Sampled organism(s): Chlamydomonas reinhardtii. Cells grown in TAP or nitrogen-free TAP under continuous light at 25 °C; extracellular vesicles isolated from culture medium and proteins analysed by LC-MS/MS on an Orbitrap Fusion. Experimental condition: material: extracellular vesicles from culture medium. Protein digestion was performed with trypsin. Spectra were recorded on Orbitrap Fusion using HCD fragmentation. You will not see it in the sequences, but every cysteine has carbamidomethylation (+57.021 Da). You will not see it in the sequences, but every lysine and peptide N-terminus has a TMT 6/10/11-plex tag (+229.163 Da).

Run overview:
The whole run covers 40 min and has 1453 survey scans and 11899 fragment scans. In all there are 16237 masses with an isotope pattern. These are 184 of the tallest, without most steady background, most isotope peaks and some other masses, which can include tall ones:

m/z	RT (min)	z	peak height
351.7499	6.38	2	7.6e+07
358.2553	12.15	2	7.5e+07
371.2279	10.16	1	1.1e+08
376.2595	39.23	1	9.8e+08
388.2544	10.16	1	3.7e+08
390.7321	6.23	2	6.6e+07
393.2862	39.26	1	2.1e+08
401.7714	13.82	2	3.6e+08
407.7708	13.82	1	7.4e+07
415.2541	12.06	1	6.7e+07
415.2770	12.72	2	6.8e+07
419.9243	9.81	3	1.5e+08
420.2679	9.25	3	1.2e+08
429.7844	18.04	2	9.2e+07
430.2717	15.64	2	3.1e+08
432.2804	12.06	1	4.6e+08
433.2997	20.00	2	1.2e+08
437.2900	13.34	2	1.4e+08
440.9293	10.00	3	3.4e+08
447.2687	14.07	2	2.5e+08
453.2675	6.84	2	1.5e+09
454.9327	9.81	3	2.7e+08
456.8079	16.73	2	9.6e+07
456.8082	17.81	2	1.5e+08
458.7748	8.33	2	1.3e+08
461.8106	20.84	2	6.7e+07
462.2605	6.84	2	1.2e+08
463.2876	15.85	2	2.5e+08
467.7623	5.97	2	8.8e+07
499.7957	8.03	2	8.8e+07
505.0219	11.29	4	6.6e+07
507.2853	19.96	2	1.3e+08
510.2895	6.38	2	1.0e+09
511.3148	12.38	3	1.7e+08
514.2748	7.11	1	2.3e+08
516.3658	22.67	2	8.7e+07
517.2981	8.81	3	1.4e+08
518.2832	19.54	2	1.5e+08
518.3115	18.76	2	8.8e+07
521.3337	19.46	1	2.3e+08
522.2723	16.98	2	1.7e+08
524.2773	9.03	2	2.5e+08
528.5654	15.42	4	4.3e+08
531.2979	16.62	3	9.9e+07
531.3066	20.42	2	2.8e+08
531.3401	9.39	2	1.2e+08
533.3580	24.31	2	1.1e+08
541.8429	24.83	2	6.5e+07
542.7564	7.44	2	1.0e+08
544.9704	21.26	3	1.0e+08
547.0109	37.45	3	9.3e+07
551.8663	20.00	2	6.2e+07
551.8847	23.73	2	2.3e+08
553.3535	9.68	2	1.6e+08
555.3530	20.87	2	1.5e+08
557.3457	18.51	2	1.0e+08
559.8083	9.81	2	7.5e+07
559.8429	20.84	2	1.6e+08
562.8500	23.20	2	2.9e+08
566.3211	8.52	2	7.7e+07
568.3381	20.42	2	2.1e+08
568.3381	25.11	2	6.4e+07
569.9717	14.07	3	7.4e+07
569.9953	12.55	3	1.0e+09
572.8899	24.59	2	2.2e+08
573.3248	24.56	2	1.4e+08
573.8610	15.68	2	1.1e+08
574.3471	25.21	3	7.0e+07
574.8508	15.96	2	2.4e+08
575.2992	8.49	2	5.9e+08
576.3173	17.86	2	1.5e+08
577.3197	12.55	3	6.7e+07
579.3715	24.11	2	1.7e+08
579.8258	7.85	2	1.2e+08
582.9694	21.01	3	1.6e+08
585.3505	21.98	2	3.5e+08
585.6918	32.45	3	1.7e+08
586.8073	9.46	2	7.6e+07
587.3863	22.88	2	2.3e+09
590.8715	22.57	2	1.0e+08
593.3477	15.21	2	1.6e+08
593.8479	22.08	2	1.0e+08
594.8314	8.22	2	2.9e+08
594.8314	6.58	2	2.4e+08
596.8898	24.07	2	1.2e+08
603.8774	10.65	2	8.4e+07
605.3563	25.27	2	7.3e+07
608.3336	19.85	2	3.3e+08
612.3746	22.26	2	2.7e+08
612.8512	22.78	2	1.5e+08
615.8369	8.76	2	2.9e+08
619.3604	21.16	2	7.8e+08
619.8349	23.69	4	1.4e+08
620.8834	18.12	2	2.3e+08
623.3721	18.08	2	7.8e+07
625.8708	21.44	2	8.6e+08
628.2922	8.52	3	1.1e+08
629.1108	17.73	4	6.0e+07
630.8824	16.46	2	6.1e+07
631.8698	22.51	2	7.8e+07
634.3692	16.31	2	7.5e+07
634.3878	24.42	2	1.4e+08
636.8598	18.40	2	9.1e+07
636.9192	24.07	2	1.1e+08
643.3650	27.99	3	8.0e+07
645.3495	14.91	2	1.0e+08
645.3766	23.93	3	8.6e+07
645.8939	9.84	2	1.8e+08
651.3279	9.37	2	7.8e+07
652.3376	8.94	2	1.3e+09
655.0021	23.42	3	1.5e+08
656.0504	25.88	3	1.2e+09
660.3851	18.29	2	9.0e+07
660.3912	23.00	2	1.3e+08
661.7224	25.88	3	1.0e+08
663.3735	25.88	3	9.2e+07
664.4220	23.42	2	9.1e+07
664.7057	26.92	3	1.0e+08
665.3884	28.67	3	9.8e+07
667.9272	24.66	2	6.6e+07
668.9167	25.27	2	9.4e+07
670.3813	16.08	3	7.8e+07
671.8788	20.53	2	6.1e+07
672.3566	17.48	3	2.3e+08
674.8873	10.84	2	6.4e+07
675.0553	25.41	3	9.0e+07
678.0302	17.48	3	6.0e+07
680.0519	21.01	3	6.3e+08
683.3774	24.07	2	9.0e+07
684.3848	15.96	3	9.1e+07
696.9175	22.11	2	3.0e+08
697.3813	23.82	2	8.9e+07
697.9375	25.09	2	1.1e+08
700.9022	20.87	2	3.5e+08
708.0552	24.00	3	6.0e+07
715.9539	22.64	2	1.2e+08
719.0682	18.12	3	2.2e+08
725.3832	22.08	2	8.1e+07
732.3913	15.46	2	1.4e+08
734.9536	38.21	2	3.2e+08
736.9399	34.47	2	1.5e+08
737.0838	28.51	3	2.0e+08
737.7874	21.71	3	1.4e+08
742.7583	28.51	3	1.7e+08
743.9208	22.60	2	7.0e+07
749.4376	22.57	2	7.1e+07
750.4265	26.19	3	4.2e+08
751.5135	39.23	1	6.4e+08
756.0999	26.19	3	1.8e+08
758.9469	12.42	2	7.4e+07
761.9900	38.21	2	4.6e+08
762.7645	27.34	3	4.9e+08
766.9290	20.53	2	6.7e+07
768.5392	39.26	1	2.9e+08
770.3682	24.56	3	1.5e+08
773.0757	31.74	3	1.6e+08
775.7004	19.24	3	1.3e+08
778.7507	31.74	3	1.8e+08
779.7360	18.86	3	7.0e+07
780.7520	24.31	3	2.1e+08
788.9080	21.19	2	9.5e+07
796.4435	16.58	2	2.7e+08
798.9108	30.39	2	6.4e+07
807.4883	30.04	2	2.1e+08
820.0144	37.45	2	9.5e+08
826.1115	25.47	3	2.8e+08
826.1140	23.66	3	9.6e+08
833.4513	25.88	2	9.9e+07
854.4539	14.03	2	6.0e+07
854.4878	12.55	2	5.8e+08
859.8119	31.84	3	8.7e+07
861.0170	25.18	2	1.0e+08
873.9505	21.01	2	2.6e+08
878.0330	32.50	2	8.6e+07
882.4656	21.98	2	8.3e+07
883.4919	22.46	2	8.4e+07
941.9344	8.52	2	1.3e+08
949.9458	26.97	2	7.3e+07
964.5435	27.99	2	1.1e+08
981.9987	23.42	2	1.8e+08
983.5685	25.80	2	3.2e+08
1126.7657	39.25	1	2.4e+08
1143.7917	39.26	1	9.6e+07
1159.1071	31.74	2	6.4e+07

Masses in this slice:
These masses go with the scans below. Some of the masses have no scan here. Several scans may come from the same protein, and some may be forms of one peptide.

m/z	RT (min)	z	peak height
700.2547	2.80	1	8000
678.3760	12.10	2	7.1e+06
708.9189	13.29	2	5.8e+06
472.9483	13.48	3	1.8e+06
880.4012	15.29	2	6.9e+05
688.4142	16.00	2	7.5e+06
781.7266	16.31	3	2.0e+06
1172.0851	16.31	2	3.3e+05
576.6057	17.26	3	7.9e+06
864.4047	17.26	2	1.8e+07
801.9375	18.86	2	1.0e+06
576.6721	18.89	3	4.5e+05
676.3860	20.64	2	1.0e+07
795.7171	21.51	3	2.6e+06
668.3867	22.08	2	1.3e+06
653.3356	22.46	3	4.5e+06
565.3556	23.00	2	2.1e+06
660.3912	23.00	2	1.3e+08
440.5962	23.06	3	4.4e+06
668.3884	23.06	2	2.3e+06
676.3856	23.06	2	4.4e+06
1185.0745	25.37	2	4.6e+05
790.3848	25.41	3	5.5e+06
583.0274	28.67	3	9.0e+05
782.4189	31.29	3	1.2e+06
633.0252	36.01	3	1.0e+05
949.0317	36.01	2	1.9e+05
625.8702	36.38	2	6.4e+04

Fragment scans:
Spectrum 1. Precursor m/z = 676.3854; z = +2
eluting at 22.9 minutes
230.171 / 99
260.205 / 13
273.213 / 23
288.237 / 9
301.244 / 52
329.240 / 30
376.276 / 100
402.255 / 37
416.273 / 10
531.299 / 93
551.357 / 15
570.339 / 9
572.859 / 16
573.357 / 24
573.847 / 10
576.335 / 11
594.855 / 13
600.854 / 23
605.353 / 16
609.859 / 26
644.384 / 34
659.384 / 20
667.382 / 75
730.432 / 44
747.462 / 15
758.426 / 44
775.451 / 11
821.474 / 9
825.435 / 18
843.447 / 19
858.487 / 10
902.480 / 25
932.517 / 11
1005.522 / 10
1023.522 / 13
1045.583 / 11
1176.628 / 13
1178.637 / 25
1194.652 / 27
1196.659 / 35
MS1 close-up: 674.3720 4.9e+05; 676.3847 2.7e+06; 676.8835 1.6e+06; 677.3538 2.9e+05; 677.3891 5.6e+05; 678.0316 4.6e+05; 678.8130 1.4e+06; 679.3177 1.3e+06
Identified fragments:
230.171	tag ion
301.244	a1+
329.240	b1+
376.276	y1+
416.273	b2+
531.299	b3+
576.335	y2-H2O+
644.384	b4+
667.382	precursor-H2O++
730.432	a5+
758.426	b5+
821.474	y4+
1005.522	y6-H2O+
1023.522	y6+
Shortlist:
#1 VSDLNW(diox)K (90%)
From: Pherophorin domain-containing protein (CHLRE_05g238650v5, A0A2K3DT03)

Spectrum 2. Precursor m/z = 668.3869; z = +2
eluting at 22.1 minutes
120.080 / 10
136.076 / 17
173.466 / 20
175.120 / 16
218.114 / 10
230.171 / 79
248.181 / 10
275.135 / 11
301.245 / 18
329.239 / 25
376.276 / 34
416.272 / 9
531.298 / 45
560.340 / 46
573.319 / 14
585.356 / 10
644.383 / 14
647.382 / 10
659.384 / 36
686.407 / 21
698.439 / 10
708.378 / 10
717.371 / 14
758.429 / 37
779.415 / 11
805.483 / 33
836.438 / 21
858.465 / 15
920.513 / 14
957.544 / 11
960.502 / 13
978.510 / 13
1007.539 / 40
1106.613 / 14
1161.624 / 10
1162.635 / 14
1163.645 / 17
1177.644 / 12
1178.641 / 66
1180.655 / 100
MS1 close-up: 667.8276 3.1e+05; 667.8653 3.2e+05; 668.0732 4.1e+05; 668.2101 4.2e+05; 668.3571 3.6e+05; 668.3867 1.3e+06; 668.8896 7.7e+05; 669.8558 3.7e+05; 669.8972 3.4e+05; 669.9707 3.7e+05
Relative to scan 1, the neutral mass is about 16.00 Da lighter. Shared peaks include scan 1's b1+, b2+, b3+, b4+, b5+ and y1+. Shifted by that mass: scan 1's y4+ to 805.483, y6+ to 1007.539.
Identified fragments:
230.171	tag ion
301.245	a1+
329.239	b1+
376.276	y1+
416.272	b2+
531.298	b3+
560.340	y2-H2O+
644.383	b4+
659.384	precursor-H2O++
758.429	b5+
805.483	y4+
920.513	y5+
960.502	b6+
1007.539	y6+
Shortlist:
#1 VSDLNW(ox)K (90%)
From: Pherophorin domain-containing protein (CHLRE_05g238650v5, A0A2K3DT03)

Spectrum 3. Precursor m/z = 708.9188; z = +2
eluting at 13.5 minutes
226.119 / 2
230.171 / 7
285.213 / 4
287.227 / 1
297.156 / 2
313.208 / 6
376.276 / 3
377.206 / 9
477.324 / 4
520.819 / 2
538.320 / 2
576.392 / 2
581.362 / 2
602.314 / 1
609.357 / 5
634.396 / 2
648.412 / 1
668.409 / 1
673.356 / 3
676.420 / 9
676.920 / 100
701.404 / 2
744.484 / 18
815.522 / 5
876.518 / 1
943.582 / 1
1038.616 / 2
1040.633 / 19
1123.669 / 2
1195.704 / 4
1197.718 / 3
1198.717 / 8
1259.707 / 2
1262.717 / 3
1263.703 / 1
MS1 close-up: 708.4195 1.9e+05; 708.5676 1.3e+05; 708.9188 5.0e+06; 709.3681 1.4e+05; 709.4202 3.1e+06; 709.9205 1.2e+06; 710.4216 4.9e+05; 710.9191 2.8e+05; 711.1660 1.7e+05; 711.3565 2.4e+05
Identified fragments:
230.171	tag ion
297.156	int PQA
376.276	y1+
377.206	b1+
477.324	y2+
520.819	y8++
538.320	b3-CH4SO+
576.392	y3+
602.314	b3+
609.357	b4-CH4SO+
673.356	b4+
676.920	precursor-CH4SO++
744.484	y5+
815.522	y6+
876.518	b7-CH4SO+
943.582	y7+
1040.633	y8+
Shortlist:
#1 M(ox)PQAPAVTK (99%)
From: Peptidase M11 gametolysin domain-containing protein (CHLRE_09g393700v5, A8IZV1)

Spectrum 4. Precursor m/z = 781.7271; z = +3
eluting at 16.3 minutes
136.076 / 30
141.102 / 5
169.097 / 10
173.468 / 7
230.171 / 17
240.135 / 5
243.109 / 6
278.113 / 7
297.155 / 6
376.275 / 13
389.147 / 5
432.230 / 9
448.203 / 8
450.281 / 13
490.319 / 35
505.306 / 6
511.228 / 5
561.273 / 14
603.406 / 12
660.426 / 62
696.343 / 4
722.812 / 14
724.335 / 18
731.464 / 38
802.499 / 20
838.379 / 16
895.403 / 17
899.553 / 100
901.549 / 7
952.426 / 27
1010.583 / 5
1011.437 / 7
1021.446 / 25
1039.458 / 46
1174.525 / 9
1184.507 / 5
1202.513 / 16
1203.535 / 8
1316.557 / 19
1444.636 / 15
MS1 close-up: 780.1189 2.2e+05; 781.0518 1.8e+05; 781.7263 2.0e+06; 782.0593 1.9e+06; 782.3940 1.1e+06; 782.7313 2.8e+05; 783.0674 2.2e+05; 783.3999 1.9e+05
Identified fragments:
136.076	imm. Y
141.102	int PA-CO
169.097	int PA
230.171	tag ion
240.135	int PAA
243.109	int NQ
278.113	int YN
297.155	int QPA
376.275	y1+
432.230	b2+
450.281	y7++
490.319	y2+
561.273	b3+
603.406	y3+
660.426	y4+
696.343	a4+
724.335	b4+
731.464	y5+
802.499	y6+
838.379	b6+
895.403	b7+
899.553	y7+
952.426	b8+
1010.583	y8-NH3+
1021.446	b9-H2O+
1039.458	b9+
1174.525	a10+
1184.507	b10-H2O+
1202.513	b10+
1316.557	b11+
1444.636	b12+
Shortlist:
#1 SDEYGGGGSYNQPAAGLNK (99%)
From: Uncharacterized protein (CHLRE_05g241900v5, A0A2K3DSJ4)

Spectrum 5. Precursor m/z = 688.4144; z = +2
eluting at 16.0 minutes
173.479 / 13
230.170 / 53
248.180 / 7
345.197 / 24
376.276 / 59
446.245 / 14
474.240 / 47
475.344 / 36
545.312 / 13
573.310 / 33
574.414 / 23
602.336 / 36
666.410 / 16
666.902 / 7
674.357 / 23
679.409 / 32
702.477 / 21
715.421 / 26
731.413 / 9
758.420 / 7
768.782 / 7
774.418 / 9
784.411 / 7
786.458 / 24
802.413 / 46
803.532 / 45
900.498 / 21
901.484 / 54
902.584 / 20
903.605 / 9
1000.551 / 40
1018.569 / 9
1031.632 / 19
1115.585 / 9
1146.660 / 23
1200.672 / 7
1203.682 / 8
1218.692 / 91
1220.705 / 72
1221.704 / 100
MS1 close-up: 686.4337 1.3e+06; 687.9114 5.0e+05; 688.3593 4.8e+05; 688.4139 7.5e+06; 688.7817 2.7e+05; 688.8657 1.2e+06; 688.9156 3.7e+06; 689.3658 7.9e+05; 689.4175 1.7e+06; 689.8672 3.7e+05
Identified fragments:
230.170	tag ion
345.197	b1+
376.276	y1+
446.245	a2+
474.240	b2+
475.344	y2+
545.312	a3+
573.310	b3+
574.414	y3+
674.357	b4+
679.409	precursor-H2O++
702.477	y4+
774.418	a5+
784.411	b5-H2O+
802.413	b5+
901.484	b6+
902.584	y6+
1000.551	b7+
1031.632	y7+
Shortlist:
#1 DEVTQVVK (99%)
From: Low-CO2 inducible protein LCIC (LciC, Q75NZ1)

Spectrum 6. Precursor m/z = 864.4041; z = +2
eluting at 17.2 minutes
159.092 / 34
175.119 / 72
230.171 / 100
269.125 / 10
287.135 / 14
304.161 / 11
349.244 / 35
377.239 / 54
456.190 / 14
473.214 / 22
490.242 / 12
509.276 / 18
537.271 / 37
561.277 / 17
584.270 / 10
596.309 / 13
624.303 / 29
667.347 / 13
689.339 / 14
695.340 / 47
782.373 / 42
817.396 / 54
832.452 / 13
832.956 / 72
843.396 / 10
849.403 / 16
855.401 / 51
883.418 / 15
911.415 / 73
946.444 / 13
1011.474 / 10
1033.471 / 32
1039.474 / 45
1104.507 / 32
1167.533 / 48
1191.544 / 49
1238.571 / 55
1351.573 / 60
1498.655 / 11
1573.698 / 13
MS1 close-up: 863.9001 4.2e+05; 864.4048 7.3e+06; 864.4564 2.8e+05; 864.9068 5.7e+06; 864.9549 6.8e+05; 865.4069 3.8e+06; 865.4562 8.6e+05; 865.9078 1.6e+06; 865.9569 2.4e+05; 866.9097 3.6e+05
Identified fragments:
159.092	imm. W
175.119	y1+
230.171	tag ion
287.135	y2-NH3+
304.161	y2+
349.244	a1+
377.239	b1+
473.214	y3-NH3+
490.242	y3+
509.276	a2+
537.271	b2+
561.277	y4+
596.309	a3+
624.303	b3+
667.347	a4+
689.339	y5+
695.340	b4+
782.373	b5+
817.396	y6+
855.401	precursor-H2O++
883.418	a6+
911.415	b6+
946.444	y7+
1011.474	a7+
1033.471	y8+
1039.474	b7+
1104.507	y9+
1167.533	b8+
1191.544	y10+
1238.571	b9+
1351.573	y11+
Shortlist:
#1 FCSASEQQAWER (99%)
From: Peptidase M11 gametolysin domain-containing protein (CHLRE_09g393700v5, A8IZV1)

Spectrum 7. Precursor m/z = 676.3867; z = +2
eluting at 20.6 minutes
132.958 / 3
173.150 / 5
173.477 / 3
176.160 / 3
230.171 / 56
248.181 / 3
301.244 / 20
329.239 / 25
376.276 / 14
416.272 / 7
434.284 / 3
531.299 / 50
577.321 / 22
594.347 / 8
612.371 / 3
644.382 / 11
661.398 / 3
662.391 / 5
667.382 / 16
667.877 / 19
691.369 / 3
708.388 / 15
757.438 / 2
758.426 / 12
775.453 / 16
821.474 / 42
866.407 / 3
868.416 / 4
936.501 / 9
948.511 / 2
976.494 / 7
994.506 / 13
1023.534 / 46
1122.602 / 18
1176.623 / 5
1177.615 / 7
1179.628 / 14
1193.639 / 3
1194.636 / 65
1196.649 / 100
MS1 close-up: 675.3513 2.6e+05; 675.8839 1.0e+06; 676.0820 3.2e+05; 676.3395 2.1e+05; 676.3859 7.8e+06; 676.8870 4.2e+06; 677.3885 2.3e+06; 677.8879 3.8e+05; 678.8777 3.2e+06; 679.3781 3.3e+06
Same precursor as scan 1, but 2 min earlier. Recurring here: scan 1's b1+, b2+, b3+, b4+, b5+, y1+, y4+ and y6+.
Identified fragments:
230.171	tag ion
301.244	a1+
329.239	b1+
376.276	y1+
416.272	b2+
531.299	b3+
577.321	y2-NH3+
594.347	y2+
644.382	b4+
667.382	precursor-H2O++
667.877	precursor-NH3++
691.369	y3-NH3+
708.388	y3+
758.426	b5+
821.474	y4+
936.501	y5+
976.494	b6+
1023.534	y6+
Shortlist:
#1 VSDLNW(diox)K (90%)
From: Pherophorin domain-containing protein (CHLRE_05g238650v5, A0A2K3DT03)

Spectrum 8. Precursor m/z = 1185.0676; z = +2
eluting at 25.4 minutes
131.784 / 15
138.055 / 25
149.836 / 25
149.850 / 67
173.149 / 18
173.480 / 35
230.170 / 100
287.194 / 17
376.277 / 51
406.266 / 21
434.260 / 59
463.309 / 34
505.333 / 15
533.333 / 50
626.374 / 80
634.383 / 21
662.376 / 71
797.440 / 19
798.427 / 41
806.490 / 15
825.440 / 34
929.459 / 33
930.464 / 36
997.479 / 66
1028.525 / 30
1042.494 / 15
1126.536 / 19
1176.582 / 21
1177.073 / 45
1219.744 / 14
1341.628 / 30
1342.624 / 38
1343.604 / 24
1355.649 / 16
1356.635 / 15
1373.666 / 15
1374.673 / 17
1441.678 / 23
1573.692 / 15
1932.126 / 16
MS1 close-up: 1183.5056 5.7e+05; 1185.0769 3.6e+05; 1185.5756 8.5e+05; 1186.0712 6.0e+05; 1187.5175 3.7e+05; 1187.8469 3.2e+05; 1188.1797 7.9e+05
Identified fragments:
230.170	tag ion
287.194	b1+
376.277	y1+
406.266	a2+
434.260	b2+
463.309	y2+
505.333	a3+
533.333	b3+
626.374	y3+
634.383	a4+
662.376	b4+
797.440	a5+
798.427	y5+
825.440	b5+
929.459	y6+
930.464	y6+ isotope
997.479	b7+
1028.525	y7+
1126.536	y8-NH3+
1176.582	precursor-NH3++
1177.073	precursor-NH3++ isotope
1341.628	b10+
1342.624	b10+ isotope
1355.649	y10-NH3+
Shortlist:
#1 GFVEYGDQTDVMGDYSK (90%)
From: Peptidase M11 gametolysin domain-containing protein (CHLRE_09g393700v5, A8IZV1)

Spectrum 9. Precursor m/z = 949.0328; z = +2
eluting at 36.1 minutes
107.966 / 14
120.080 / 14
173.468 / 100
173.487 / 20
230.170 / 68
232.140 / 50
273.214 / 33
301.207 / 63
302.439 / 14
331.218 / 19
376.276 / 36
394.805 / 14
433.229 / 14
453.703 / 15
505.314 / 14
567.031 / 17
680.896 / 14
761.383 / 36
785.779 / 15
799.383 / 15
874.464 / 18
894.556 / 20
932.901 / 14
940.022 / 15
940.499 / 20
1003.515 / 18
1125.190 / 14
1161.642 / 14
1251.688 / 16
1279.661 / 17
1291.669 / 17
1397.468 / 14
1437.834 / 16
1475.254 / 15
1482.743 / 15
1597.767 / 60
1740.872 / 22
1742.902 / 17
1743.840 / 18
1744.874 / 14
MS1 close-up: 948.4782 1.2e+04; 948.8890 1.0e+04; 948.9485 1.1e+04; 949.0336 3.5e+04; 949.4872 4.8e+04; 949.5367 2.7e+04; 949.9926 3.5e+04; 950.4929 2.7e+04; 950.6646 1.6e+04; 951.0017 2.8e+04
Identified fragments:
230.170	tag ion
331.218	b1+
376.276	y1+
505.314	y2+
761.383	b5+
874.464	b6+
894.556	y5+
940.022	precursor-H2O++
1003.515	b7+
1251.688	y8+
1279.661	b9+
Shortlist:
#1 TISDDLEYLIEK (99%)
From: Low-CO2 inducible protein LCIC (LciC, Q75NZ1)

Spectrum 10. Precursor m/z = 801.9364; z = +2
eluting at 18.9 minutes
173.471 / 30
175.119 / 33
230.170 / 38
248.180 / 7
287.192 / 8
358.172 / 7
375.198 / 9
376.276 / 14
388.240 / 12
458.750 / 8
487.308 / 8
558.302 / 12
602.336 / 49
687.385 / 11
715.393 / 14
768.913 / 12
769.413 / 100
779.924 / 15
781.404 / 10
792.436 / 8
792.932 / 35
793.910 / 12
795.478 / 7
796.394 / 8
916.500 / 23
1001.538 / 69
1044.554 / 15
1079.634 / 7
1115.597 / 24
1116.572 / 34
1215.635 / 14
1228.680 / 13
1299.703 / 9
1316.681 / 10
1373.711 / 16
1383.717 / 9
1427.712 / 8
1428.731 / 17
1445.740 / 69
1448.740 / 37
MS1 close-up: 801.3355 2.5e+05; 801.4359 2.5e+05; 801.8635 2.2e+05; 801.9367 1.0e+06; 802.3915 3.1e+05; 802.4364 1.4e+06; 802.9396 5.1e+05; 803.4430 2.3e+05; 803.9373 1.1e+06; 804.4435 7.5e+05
Identified fragments:
175.119	y1+
230.170	tag ion
287.192	b1+
358.172	y3-NH3+
375.198	y3+
388.240	b2+
487.308	b3+
602.336	b4+
687.385	y6+
792.932	precursor-H2O++
916.500	b7+
1001.538	y9+
1044.554	b8+
1115.597	b9+
1116.572	y10+
1215.635	y11+
1228.680	b10+
1299.703	b11+
1316.681	y12+
Shortlist:
#1 GTVDSNIQAIAER (99%)
From: Uncharacterized protein (CHLRE_02g087600v5, A0A2K3E133)

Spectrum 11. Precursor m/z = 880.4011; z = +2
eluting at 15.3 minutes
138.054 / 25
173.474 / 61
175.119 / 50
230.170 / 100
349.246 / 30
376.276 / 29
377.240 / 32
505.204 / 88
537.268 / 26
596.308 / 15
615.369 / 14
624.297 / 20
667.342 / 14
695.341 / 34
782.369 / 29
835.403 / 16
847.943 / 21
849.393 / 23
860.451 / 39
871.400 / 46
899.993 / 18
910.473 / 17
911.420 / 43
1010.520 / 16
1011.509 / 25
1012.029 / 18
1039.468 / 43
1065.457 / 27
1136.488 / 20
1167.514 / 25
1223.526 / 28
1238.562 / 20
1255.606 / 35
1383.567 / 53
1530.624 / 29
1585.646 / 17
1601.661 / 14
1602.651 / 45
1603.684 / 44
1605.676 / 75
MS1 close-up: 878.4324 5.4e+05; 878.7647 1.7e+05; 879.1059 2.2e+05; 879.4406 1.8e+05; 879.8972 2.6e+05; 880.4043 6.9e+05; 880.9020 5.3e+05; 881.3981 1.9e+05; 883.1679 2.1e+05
Against scan 6, this peptide measures about 31.99 Da heavier. Recurring here: that scan's b3+, b4+, b5+, b6+, b7+, b8+, b9+ and y1+. Shifted by that mass: that scan's y6+ to 849.393, y8+ to 1065.457, y9+ to 1136.488, y10+ to 1223.526, y11+ to 1383.567.
Identified fragments:
175.119	y1+
230.170	tag ion
349.246	a1+
377.240	b1+
505.204	y3-NH3+
537.268	b2+
596.308	a3+
624.297	b3+
667.342	a4+
695.341	b4+
782.369	b5+
849.393	y6+
871.400	precursor-H2O++
911.420	b6+
1039.468	b7+
1065.457	y8+
1136.488	y9+
1167.514	b8+
1223.526	y10+
1238.562	b9+
1383.567	y11+
Shortlist:
#1 FCSASEQQAW(diox)ER (90%)
From: Peptidase M11 gametolysin domain-containing protein (CHLRE_09g393700v5, A8IZV1)

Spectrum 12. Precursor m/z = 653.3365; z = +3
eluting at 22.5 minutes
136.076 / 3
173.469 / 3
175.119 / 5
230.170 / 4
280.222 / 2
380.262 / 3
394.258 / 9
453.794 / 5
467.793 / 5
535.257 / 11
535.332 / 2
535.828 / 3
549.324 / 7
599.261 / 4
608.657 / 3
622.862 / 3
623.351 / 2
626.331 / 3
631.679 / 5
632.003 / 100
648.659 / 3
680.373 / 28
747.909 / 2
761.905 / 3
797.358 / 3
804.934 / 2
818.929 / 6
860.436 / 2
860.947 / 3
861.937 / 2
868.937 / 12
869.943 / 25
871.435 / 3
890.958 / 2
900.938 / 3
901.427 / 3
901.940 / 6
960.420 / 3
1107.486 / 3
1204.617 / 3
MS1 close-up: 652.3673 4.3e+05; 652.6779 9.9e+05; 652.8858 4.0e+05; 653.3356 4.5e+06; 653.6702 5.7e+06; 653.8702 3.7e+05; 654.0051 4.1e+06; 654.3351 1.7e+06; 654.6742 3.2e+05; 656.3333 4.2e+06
Identified fragments:
136.076	imm. Y
175.119	y1+
230.170	tag ion
394.258	b3++
467.793	b4++
549.324	b5++
599.261	y4+
622.862	b6++
632.003	precursor-CH4SO+++
680.373	b7++
761.905	b8++
797.358	y6-CH4SO+
818.929	b9++
960.420	y7-CH4SO+
1107.486	y8-CH4SO+
Shortlist:
#1 KAEFYFDYNM(ox)R (99%)
From: Pherophorin domain-containing protein (CHLRE_05g238650v5, A0A2K3DT03)

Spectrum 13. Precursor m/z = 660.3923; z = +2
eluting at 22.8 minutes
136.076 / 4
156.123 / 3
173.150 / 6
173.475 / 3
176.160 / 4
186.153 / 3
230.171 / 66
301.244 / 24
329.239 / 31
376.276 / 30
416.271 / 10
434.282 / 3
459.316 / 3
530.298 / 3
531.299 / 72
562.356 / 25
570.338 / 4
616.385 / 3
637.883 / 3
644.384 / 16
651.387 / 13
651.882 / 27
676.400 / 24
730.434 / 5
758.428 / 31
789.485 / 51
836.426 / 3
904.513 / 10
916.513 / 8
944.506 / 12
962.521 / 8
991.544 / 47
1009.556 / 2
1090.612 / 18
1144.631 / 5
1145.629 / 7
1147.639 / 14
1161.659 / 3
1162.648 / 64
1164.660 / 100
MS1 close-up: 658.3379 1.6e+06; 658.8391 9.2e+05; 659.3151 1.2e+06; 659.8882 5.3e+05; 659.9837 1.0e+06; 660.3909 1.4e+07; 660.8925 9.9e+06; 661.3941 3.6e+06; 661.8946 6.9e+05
Compared with scan 2, this peptide measures about 15.99 Da lighter. Shared peaks include scan 2's b1+, b2+, b3+, b4+, b5+ and y1+. Moved by the same mass: scan 2's b6+ to 944.506, y4+ to 789.485, y5+ to 904.513, y6+ to 991.544.
Identified fragments:
230.171	tag ion
301.244	a1+
329.239	b1+
376.276	y1+
416.271	b2+
531.299	b3+
562.356	y2+
616.385	a4+
644.384	b4+
651.387	precursor-H2O++
651.882	precursor-NH3++
676.400	y3+
730.434	a5+
758.428	b5+
789.485	y4+
904.513	y5+
916.513	a6+
944.506	b6+
991.544	y6+
Shortlist:
#1 VSDLNWK (99%)
From: Pherophorin domain-containing protein (CHLRE_05g238650v5, A0A2K3DT03)

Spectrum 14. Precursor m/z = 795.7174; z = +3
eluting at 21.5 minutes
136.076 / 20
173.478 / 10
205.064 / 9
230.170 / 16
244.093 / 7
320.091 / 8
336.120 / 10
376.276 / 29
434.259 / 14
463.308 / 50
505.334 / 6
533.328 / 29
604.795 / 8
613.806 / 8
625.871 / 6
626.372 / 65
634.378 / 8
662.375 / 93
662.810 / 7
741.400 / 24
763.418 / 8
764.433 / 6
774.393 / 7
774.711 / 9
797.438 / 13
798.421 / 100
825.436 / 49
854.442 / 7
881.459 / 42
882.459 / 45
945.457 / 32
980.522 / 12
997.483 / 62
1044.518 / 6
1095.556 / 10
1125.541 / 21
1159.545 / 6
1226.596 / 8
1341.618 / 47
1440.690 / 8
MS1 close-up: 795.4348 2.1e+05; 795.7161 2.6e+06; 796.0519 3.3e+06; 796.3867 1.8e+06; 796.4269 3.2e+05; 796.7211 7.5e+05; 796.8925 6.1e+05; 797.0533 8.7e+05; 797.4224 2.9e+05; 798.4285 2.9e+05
Against scan 8, this peptide measures about 16.01 Da heavier. The peaks in common include scan 8's b4+, b5+, b7+, b10+, y1+, y2+, y3+ and y5+. Moved by the same mass: that scan's y6+ to 945.457, y7+ to 1044.518.
Identified fragments:
136.076	imm. Y
205.064	int M(ox)G
230.170	tag ion
244.093	int DQ
320.091	int M(ox)GD
336.120	int YGD
376.276	y1+
434.259	b2+
463.308	y2+
505.334	a3+
533.328	b3+
626.372	y3+
634.378	a4+
662.375	b4+
741.400	y4+
797.438	a5+
798.421	y5+
825.436	b5+
881.459	y6-CH4SO+
882.459	b6+
945.457	y6+
980.522	y7-CH4SO+
997.483	b7+
1044.518	y7+
1095.556	y8-CH4SO+
1125.541	b8+
1159.545	y8+
1226.596	b9+
1341.618	b10+
1440.690	b11+
Shortlist:
#1 GFVEYGDQTDVM(ox)GDYSK (99%)
From: Peptidase M11 gametolysin domain-containing protein (CHLRE_09g393700v5, A8IZV1)

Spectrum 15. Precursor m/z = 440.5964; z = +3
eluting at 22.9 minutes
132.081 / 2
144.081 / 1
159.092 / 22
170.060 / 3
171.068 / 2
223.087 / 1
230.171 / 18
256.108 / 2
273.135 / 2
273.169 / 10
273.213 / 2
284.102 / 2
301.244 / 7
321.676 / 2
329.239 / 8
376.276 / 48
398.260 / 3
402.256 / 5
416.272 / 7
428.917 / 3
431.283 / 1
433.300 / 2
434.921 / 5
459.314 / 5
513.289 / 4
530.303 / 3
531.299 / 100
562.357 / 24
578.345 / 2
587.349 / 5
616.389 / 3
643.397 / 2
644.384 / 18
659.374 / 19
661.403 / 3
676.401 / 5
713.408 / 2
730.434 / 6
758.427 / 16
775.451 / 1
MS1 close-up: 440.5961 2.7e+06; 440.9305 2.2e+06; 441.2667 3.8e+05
The same neutral mass as scan 13, in a different charge state and at about the same time. Recurring here: that scan's b1+, b2+, b3+, b4+, b5+, y1+, y2+ and y3+.
Identified fragments:
159.092	imm. W
230.171	tag ion
273.169	y2-NH3++
301.244	a1+
329.239	b1+
376.276	y1+
398.260	b2-H2O+
416.272	b2+
434.921	precursor-NH3+++
513.289	b3-H2O+
531.299	b3+
562.357	y2+
616.389	a4+
644.384	b4+
659.374	y3-NH3+
676.401	y3+
730.434	a5+
758.427	b5+
Shortlist:
#1 VSDLNWK (99%)
From: Pherophorin domain-containing protein (CHLRE_05g238650v5, A0A2K3DT03)

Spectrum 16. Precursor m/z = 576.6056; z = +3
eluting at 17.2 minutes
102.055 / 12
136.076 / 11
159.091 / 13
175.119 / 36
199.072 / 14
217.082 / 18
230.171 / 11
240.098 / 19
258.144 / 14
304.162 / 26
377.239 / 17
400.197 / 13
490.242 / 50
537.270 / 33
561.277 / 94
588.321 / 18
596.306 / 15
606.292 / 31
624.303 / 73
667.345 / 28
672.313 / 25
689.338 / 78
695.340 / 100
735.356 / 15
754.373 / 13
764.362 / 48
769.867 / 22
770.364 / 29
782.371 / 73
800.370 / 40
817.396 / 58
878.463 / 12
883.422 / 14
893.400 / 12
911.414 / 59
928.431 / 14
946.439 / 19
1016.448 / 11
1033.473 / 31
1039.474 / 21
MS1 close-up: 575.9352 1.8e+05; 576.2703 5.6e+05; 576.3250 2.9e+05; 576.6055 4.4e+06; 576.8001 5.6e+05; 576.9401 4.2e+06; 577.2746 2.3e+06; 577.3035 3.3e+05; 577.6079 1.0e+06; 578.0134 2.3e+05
Same neutral mass as scan 6, in a different charge state and at about the same time. The peaks in common include scan 6's y1+, y2+, y3+, y4+, y5+, y6+, y7+ and y8+.
Identified fragments:
102.055	imm. E
159.091	imm. W
175.119	y1+
199.072	int SE-H2O
217.082	int SE
230.171	tag ion
304.162	y2+
377.239	b1+
400.197	y6-H2O++
490.242	y3+
537.270	b2+
561.277	y4+
596.306	a3+
606.292	b3-H2O+
624.303	b3+
667.345	a4+
672.313	y5-NH3+
689.338	y5+
695.340	b4+
754.373	a5+
764.362	b5-H2O+
782.371	b5+
800.370	y6-NH3+
817.396	y6+
883.422	a6+
893.400	b6-H2O+
911.414	b6+
928.431	y7-H2O+
946.439	y7+
1016.448	y8-NH3+
1033.473	y8+
1039.474	b7+
Shortlist:
#1 FCSASEQQAWER (99%)
From: Peptidase M11 gametolysin domain-containing protein (CHLRE_09g393700v5, A8IZV1)

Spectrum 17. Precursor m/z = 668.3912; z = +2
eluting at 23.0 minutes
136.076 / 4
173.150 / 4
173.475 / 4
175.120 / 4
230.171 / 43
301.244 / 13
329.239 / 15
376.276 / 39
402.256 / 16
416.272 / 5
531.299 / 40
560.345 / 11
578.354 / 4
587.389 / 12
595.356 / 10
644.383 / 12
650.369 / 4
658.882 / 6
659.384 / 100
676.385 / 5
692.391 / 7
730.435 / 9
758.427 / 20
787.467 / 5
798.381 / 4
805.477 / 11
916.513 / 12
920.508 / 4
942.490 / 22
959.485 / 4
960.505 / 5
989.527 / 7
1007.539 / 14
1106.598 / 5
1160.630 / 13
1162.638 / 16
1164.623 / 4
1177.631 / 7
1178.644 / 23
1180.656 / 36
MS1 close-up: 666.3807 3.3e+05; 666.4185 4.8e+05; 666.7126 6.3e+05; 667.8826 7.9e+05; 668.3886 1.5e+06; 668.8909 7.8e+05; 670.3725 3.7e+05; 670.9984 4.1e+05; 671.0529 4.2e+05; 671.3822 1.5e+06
The same precursor as scan 2. Shared peaks include that scan's b3+, b4+, b5+, b6+, y1+, y4+, y5+ and y6+.
Identified fragments:
230.171	tag ion
301.244	a1+
329.239	b1+
376.276	y1+
416.272	b2+
531.299	b3+
560.345	y2-H2O+
578.354	y2+
644.383	b4+
659.384	precursor-H2O++
692.391	y3+
730.435	a5+
758.427	b5+
787.467	y4-H2O+
805.477	y4+
920.508	y5+
942.490	b6-H2O+
960.505	b6+
989.527	y6-H2O+
1007.539	y6+
Shortlist:
#1 VSDLNW(ox)K (90%)
From: Pherophorin domain-containing protein (CHLRE_05g238650v5, A0A2K3DT03)

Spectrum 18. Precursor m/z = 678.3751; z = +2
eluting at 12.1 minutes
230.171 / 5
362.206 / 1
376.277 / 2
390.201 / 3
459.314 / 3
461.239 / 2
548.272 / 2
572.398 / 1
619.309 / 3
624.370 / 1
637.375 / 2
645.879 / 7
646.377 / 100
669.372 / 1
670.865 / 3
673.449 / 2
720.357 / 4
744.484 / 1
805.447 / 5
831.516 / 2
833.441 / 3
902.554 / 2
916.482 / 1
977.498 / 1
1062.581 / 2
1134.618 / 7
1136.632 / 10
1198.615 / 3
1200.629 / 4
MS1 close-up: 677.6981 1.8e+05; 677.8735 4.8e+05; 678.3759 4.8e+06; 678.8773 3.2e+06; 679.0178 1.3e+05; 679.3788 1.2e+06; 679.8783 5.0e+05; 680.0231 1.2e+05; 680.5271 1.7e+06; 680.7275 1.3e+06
Identified fragments:
230.171	tag ion
362.206	a1+
376.277	y1+
390.201	b1+
459.314	y2-CH4SO+
461.239	b2+
548.272	b3+
572.398	y3-CH4SO+
619.309	b4+
646.377	precursor-CH4SO++
669.372	precursor-H2O++
673.449	y4-CH4SO+
720.357	b5+
744.484	y5-CH4SO+
805.447	a6+
831.516	y6-CH4SO+
833.441	b6+
902.554	y7-CH4SO+
916.482	b7-CH4SO+
Shortlist:
#1 CASATIM(ox)K (90%)
From: Pherophorin domain-containing protein (CHLRE_05g238650v5, A0A2K3DT03)

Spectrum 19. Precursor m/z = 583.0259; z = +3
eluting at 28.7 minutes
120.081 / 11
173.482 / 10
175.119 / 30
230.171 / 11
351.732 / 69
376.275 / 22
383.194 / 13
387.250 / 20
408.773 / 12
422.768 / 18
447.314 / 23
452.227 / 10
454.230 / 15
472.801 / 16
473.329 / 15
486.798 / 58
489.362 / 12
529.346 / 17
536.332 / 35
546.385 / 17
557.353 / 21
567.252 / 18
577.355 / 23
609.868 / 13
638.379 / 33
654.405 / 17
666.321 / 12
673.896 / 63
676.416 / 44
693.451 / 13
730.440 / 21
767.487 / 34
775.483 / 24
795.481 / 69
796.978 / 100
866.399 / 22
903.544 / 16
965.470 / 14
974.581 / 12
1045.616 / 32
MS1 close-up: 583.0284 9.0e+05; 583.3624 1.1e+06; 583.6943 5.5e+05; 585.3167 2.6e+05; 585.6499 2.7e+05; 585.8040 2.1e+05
Identified fragments:
120.081	imm. F
175.119	y1+
230.171	tag ion
351.732	b2++
387.250	b3++
422.768	b4++
486.798	b5++
529.346	y5+
536.332	b6++
577.355	precursor-NH3+++
609.868	b7++
638.379	b8++
673.896	b9++
676.416	y6+
730.440	b10++
775.483	y7+
903.544	y8+
974.581	y9+
1045.616	y10+
Shortlist:
#1 KDAAQVFGAIIR (99%)
From: Uncharacterized protein (CHLRE_17g709950v5, A0A2K3CPK4)

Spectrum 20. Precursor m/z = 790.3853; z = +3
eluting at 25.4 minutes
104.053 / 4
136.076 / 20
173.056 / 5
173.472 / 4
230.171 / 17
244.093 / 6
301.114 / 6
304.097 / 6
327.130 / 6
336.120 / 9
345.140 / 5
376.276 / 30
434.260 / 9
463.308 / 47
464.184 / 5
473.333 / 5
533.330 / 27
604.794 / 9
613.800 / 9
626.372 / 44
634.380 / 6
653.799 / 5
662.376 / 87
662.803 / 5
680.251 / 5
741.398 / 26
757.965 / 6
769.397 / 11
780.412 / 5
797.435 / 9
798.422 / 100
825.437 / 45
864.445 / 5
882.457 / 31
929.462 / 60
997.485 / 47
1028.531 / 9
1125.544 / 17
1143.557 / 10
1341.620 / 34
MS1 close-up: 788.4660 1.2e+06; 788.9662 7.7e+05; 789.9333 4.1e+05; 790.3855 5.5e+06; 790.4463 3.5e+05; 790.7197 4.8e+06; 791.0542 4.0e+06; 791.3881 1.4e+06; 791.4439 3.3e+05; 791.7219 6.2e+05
Same neutral mass as scan 8, at another charge and at about the same time. Recurring here: scan 8's b7+, b10+, y1+, y2+, y3+, y5+, y6+ and y7+.
Identified fragments:
104.053	imm. M
136.076	imm. Y
173.056	int GD
230.171	tag ion
244.093	int DQ
301.114	int GDQ
304.097	int MGD
327.130	int DQT-H2O
336.120	int YGD
345.140	int DQT
376.276	y1+
434.260	b2+
463.308	y2+
533.330	b3+
613.800	y9-H2O++
626.372	y3+
634.380	a4+
662.376	b4+
741.398	y4+
780.412	y5-H2O+
798.422	y5+
825.437	b5+
864.445	b6-H2O+
882.457	b6+
929.462	y6+
997.485	b7+
1028.531	y7+
1125.544	b8+
1143.557	y8+
1341.620	b10+
Shortlist:
#1 GFVEYGDQTDVMGDYSK (99%)
From: Peptidase M11 gametolysin domain-containing protein (CHLRE_09g393700v5, A8IZV1)

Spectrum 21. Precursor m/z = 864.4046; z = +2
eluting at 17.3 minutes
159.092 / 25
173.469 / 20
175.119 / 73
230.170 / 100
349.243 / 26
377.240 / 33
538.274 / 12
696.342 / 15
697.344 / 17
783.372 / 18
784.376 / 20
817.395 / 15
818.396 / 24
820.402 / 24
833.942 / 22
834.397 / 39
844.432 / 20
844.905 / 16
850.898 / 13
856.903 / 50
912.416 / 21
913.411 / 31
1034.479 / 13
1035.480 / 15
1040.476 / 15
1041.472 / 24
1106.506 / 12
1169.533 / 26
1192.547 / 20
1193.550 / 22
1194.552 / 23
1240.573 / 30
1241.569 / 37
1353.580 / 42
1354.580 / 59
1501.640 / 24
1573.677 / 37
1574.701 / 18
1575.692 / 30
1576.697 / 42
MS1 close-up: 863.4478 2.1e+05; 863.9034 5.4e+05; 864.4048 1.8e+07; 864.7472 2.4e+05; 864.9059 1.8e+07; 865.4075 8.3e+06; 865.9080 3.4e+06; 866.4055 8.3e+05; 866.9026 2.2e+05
The same neutral mass as scan 16, in a different charge state and at about the same time. The peaks in common include that scan's b1+, y1+ and y6+.
Identified fragments:
159.092	imm. W
175.119	y1+
230.170	tag ion
349.243	a1+
377.240	b1+
817.395	y6+
Shortlist:
#1 FCSASEQQAWER (90%)
From: Peptidase M11 gametolysin domain-containing protein (CHLRE_09g393700v5, A8IZV1)

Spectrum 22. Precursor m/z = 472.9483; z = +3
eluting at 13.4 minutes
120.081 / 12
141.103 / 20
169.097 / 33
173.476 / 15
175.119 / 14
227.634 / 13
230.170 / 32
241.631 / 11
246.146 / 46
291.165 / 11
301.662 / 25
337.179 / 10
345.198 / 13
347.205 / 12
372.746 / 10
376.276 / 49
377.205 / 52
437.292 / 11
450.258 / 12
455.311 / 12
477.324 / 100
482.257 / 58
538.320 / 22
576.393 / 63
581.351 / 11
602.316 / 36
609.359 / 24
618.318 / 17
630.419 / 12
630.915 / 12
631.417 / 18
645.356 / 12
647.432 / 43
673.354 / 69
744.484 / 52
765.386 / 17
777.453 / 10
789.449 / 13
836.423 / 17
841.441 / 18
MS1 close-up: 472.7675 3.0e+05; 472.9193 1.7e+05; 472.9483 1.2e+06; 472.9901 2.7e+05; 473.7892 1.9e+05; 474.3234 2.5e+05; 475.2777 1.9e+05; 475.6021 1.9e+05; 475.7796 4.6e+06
Same neutral mass as scan 3, at another charge and at about the same time. Recurring here: scan 3's b1+, b3+, b4+, y1+, y2+, y3+ and y5+.
Identified fragments:
141.103	int AP-CO
169.097	int AP
230.170	tag ion
372.746	y5++
376.276	y1+
377.205	b1+
477.324	y2+
538.320	b3-CH4SO+
576.393	y3+
602.316	b3+
609.359	b4-CH4SO+
645.356	a4+
647.432	y4+
673.354	b4+
744.484	y5+
841.441	b6+
Shortlist:
#1 M(ox)PQAPAVTK (99%)
From: Peptidase M11 gametolysin domain-containing protein (CHLRE_09g393700v5, A8IZV1)

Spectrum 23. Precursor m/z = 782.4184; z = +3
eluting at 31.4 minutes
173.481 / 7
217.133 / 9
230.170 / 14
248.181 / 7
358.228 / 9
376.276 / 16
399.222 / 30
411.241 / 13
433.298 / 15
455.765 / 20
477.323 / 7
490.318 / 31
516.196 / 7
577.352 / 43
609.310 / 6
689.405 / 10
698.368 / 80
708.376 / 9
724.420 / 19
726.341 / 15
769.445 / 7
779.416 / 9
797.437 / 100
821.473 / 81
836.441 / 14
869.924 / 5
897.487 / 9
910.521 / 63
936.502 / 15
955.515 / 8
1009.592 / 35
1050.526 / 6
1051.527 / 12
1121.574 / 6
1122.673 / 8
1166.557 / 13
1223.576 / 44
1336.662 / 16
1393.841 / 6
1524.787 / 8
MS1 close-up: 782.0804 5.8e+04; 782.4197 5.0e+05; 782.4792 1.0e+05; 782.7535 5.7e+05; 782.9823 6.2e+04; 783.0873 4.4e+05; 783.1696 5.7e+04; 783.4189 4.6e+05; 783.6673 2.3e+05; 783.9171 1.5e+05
Identified fragments:
230.170	tag ion
358.228	b2+
376.276	y1+
399.222	int GEVL
411.241	y6++
433.298	y2+
490.318	y3+
577.352	y4+
698.368	b6+
724.420	y5+
769.445	a7+
797.437	b7+
821.473	y6+
910.521	b8+
936.502	y7+
1009.592	b9+
1051.527	y8+
1122.673	b10+
1166.557	y9+
1223.576	y10+
1336.662	y11+
1524.787	b14+
Shortlist:
#1 GAPGGEVLVLGDDDPFSGGK (99%)
From: Uncharacterized protein (CHLRE_05g241900v5, A0A2K3DSJ4)

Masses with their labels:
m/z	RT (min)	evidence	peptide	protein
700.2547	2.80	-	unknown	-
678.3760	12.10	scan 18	CASATIM(ox)K	Pherophorin domain-containing protein (A0A2K3DT03)
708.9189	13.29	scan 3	M(ox)PQAPAVTK	Peptidase M11 gametolysin domain-containing protein (A8IZV1)
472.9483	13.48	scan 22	M(ox)PQAPAVTK	Peptidase M11 gametolysin domain-containing protein (A8IZV1)
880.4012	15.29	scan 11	FCSASEQQAW(diox)ER	Peptidase M11 gametolysin domain-containing protein (A8IZV1)
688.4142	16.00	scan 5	DEVTQVVK	LciC
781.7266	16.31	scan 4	SDEYGGGGSYNQPAAGLNK	Uncharacterized protein (A0A2K3DSJ4)
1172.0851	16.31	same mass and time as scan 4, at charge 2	SDEYGGGGSYNQPAAGLNK	Uncharacterized protein (A0A2K3DSJ4)
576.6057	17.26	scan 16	FCSASEQQAWER	Peptidase M11 gametolysin domain-containing protein (A8IZV1)
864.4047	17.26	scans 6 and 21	FCSASEQQAWER	Peptidase M11 gametolysin domain-containing protein (A8IZV1)
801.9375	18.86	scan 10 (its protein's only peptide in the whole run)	GTVDSNIQAIAER	Uncharacterized protein (A0A2K3E133) (rests on one peptide)
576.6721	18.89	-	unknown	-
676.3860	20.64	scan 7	VSDLNW(diox)K	Pherophorin domain-containing protein (A0A2K3DT03)
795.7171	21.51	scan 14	GFVEYGDQTDVM(ox)GDYSK	Peptidase M11 gametolysin domain-containing protein (A8IZV1)
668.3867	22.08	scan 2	VSDLNW(ox)K	Pherophorin domain-containing protein (A0A2K3DT03)
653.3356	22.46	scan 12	KAEFYFDYNM(ox)R	Pherophorin domain-containing protein (A0A2K3DT03)
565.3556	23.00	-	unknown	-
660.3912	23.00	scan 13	VSDLNWK	Pherophorin domain-containing protein (A0A2K3DT03)
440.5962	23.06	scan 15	VSDLNWK	Pherophorin domain-containing protein (A0A2K3DT03)
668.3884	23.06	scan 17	VSDLNW(ox)K	Pherophorin domain-containing protein (A0A2K3DT03)
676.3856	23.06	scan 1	VSDLNW(diox)K	Pherophorin domain-containing protein (A0A2K3DT03)
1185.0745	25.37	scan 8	GFVEYGDQTDVMGDYSK	Peptidase M11 gametolysin domain-containing protein (A8IZV1)
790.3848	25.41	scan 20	GFVEYGDQTDVMGDYSK	Peptidase M11 gametolysin domain-containing protein (A8IZV1)
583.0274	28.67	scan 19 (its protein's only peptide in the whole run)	KDAAQVFGAIIR	Uncharacterized protein (A0A2K3CPK4) (rests on one peptide)
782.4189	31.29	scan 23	GAPGGEVLVLGDDDPFSGGK	Uncharacterized protein (A0A2K3DSJ4)
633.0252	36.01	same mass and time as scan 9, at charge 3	TISDDLEYLIEK	LciC
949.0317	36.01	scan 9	TISDDLEYLIEK	LciC
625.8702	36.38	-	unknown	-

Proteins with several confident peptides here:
- Scans 1, 2, 7, 12, 13, 15, 17 and 18: 3 peptides of Pherophorin domain-containing protein (CHLRE_05g238650v5, A0A2K3DT03). These scans cover residues 452-470 and 502-508 of its 558 residues.
- Scans 3, 6, 8, 11, 14, 16, 20, 21 and 22: 3 peptides of Peptidase M11 gametolysin domain-containing protein (CHLRE_09g393700v5, A8IZV1). These scans cover residues 211-219, 315-326 and 417-433 of its 647 residues.
- Scans 4 and 23: 2 peptides of Uncharacterized protein (CHLRE_05g241900v5, A0A2K3DSJ4). These scans cover residues 279-298 and 385-403 of its 453 residues.
- Scans 5 and 9: 2 peptides of Low-CO2 inducible protein LCIC (LciC, Q75NZ1). These scans cover residues 121-128 and 268-279 of its 443 residues.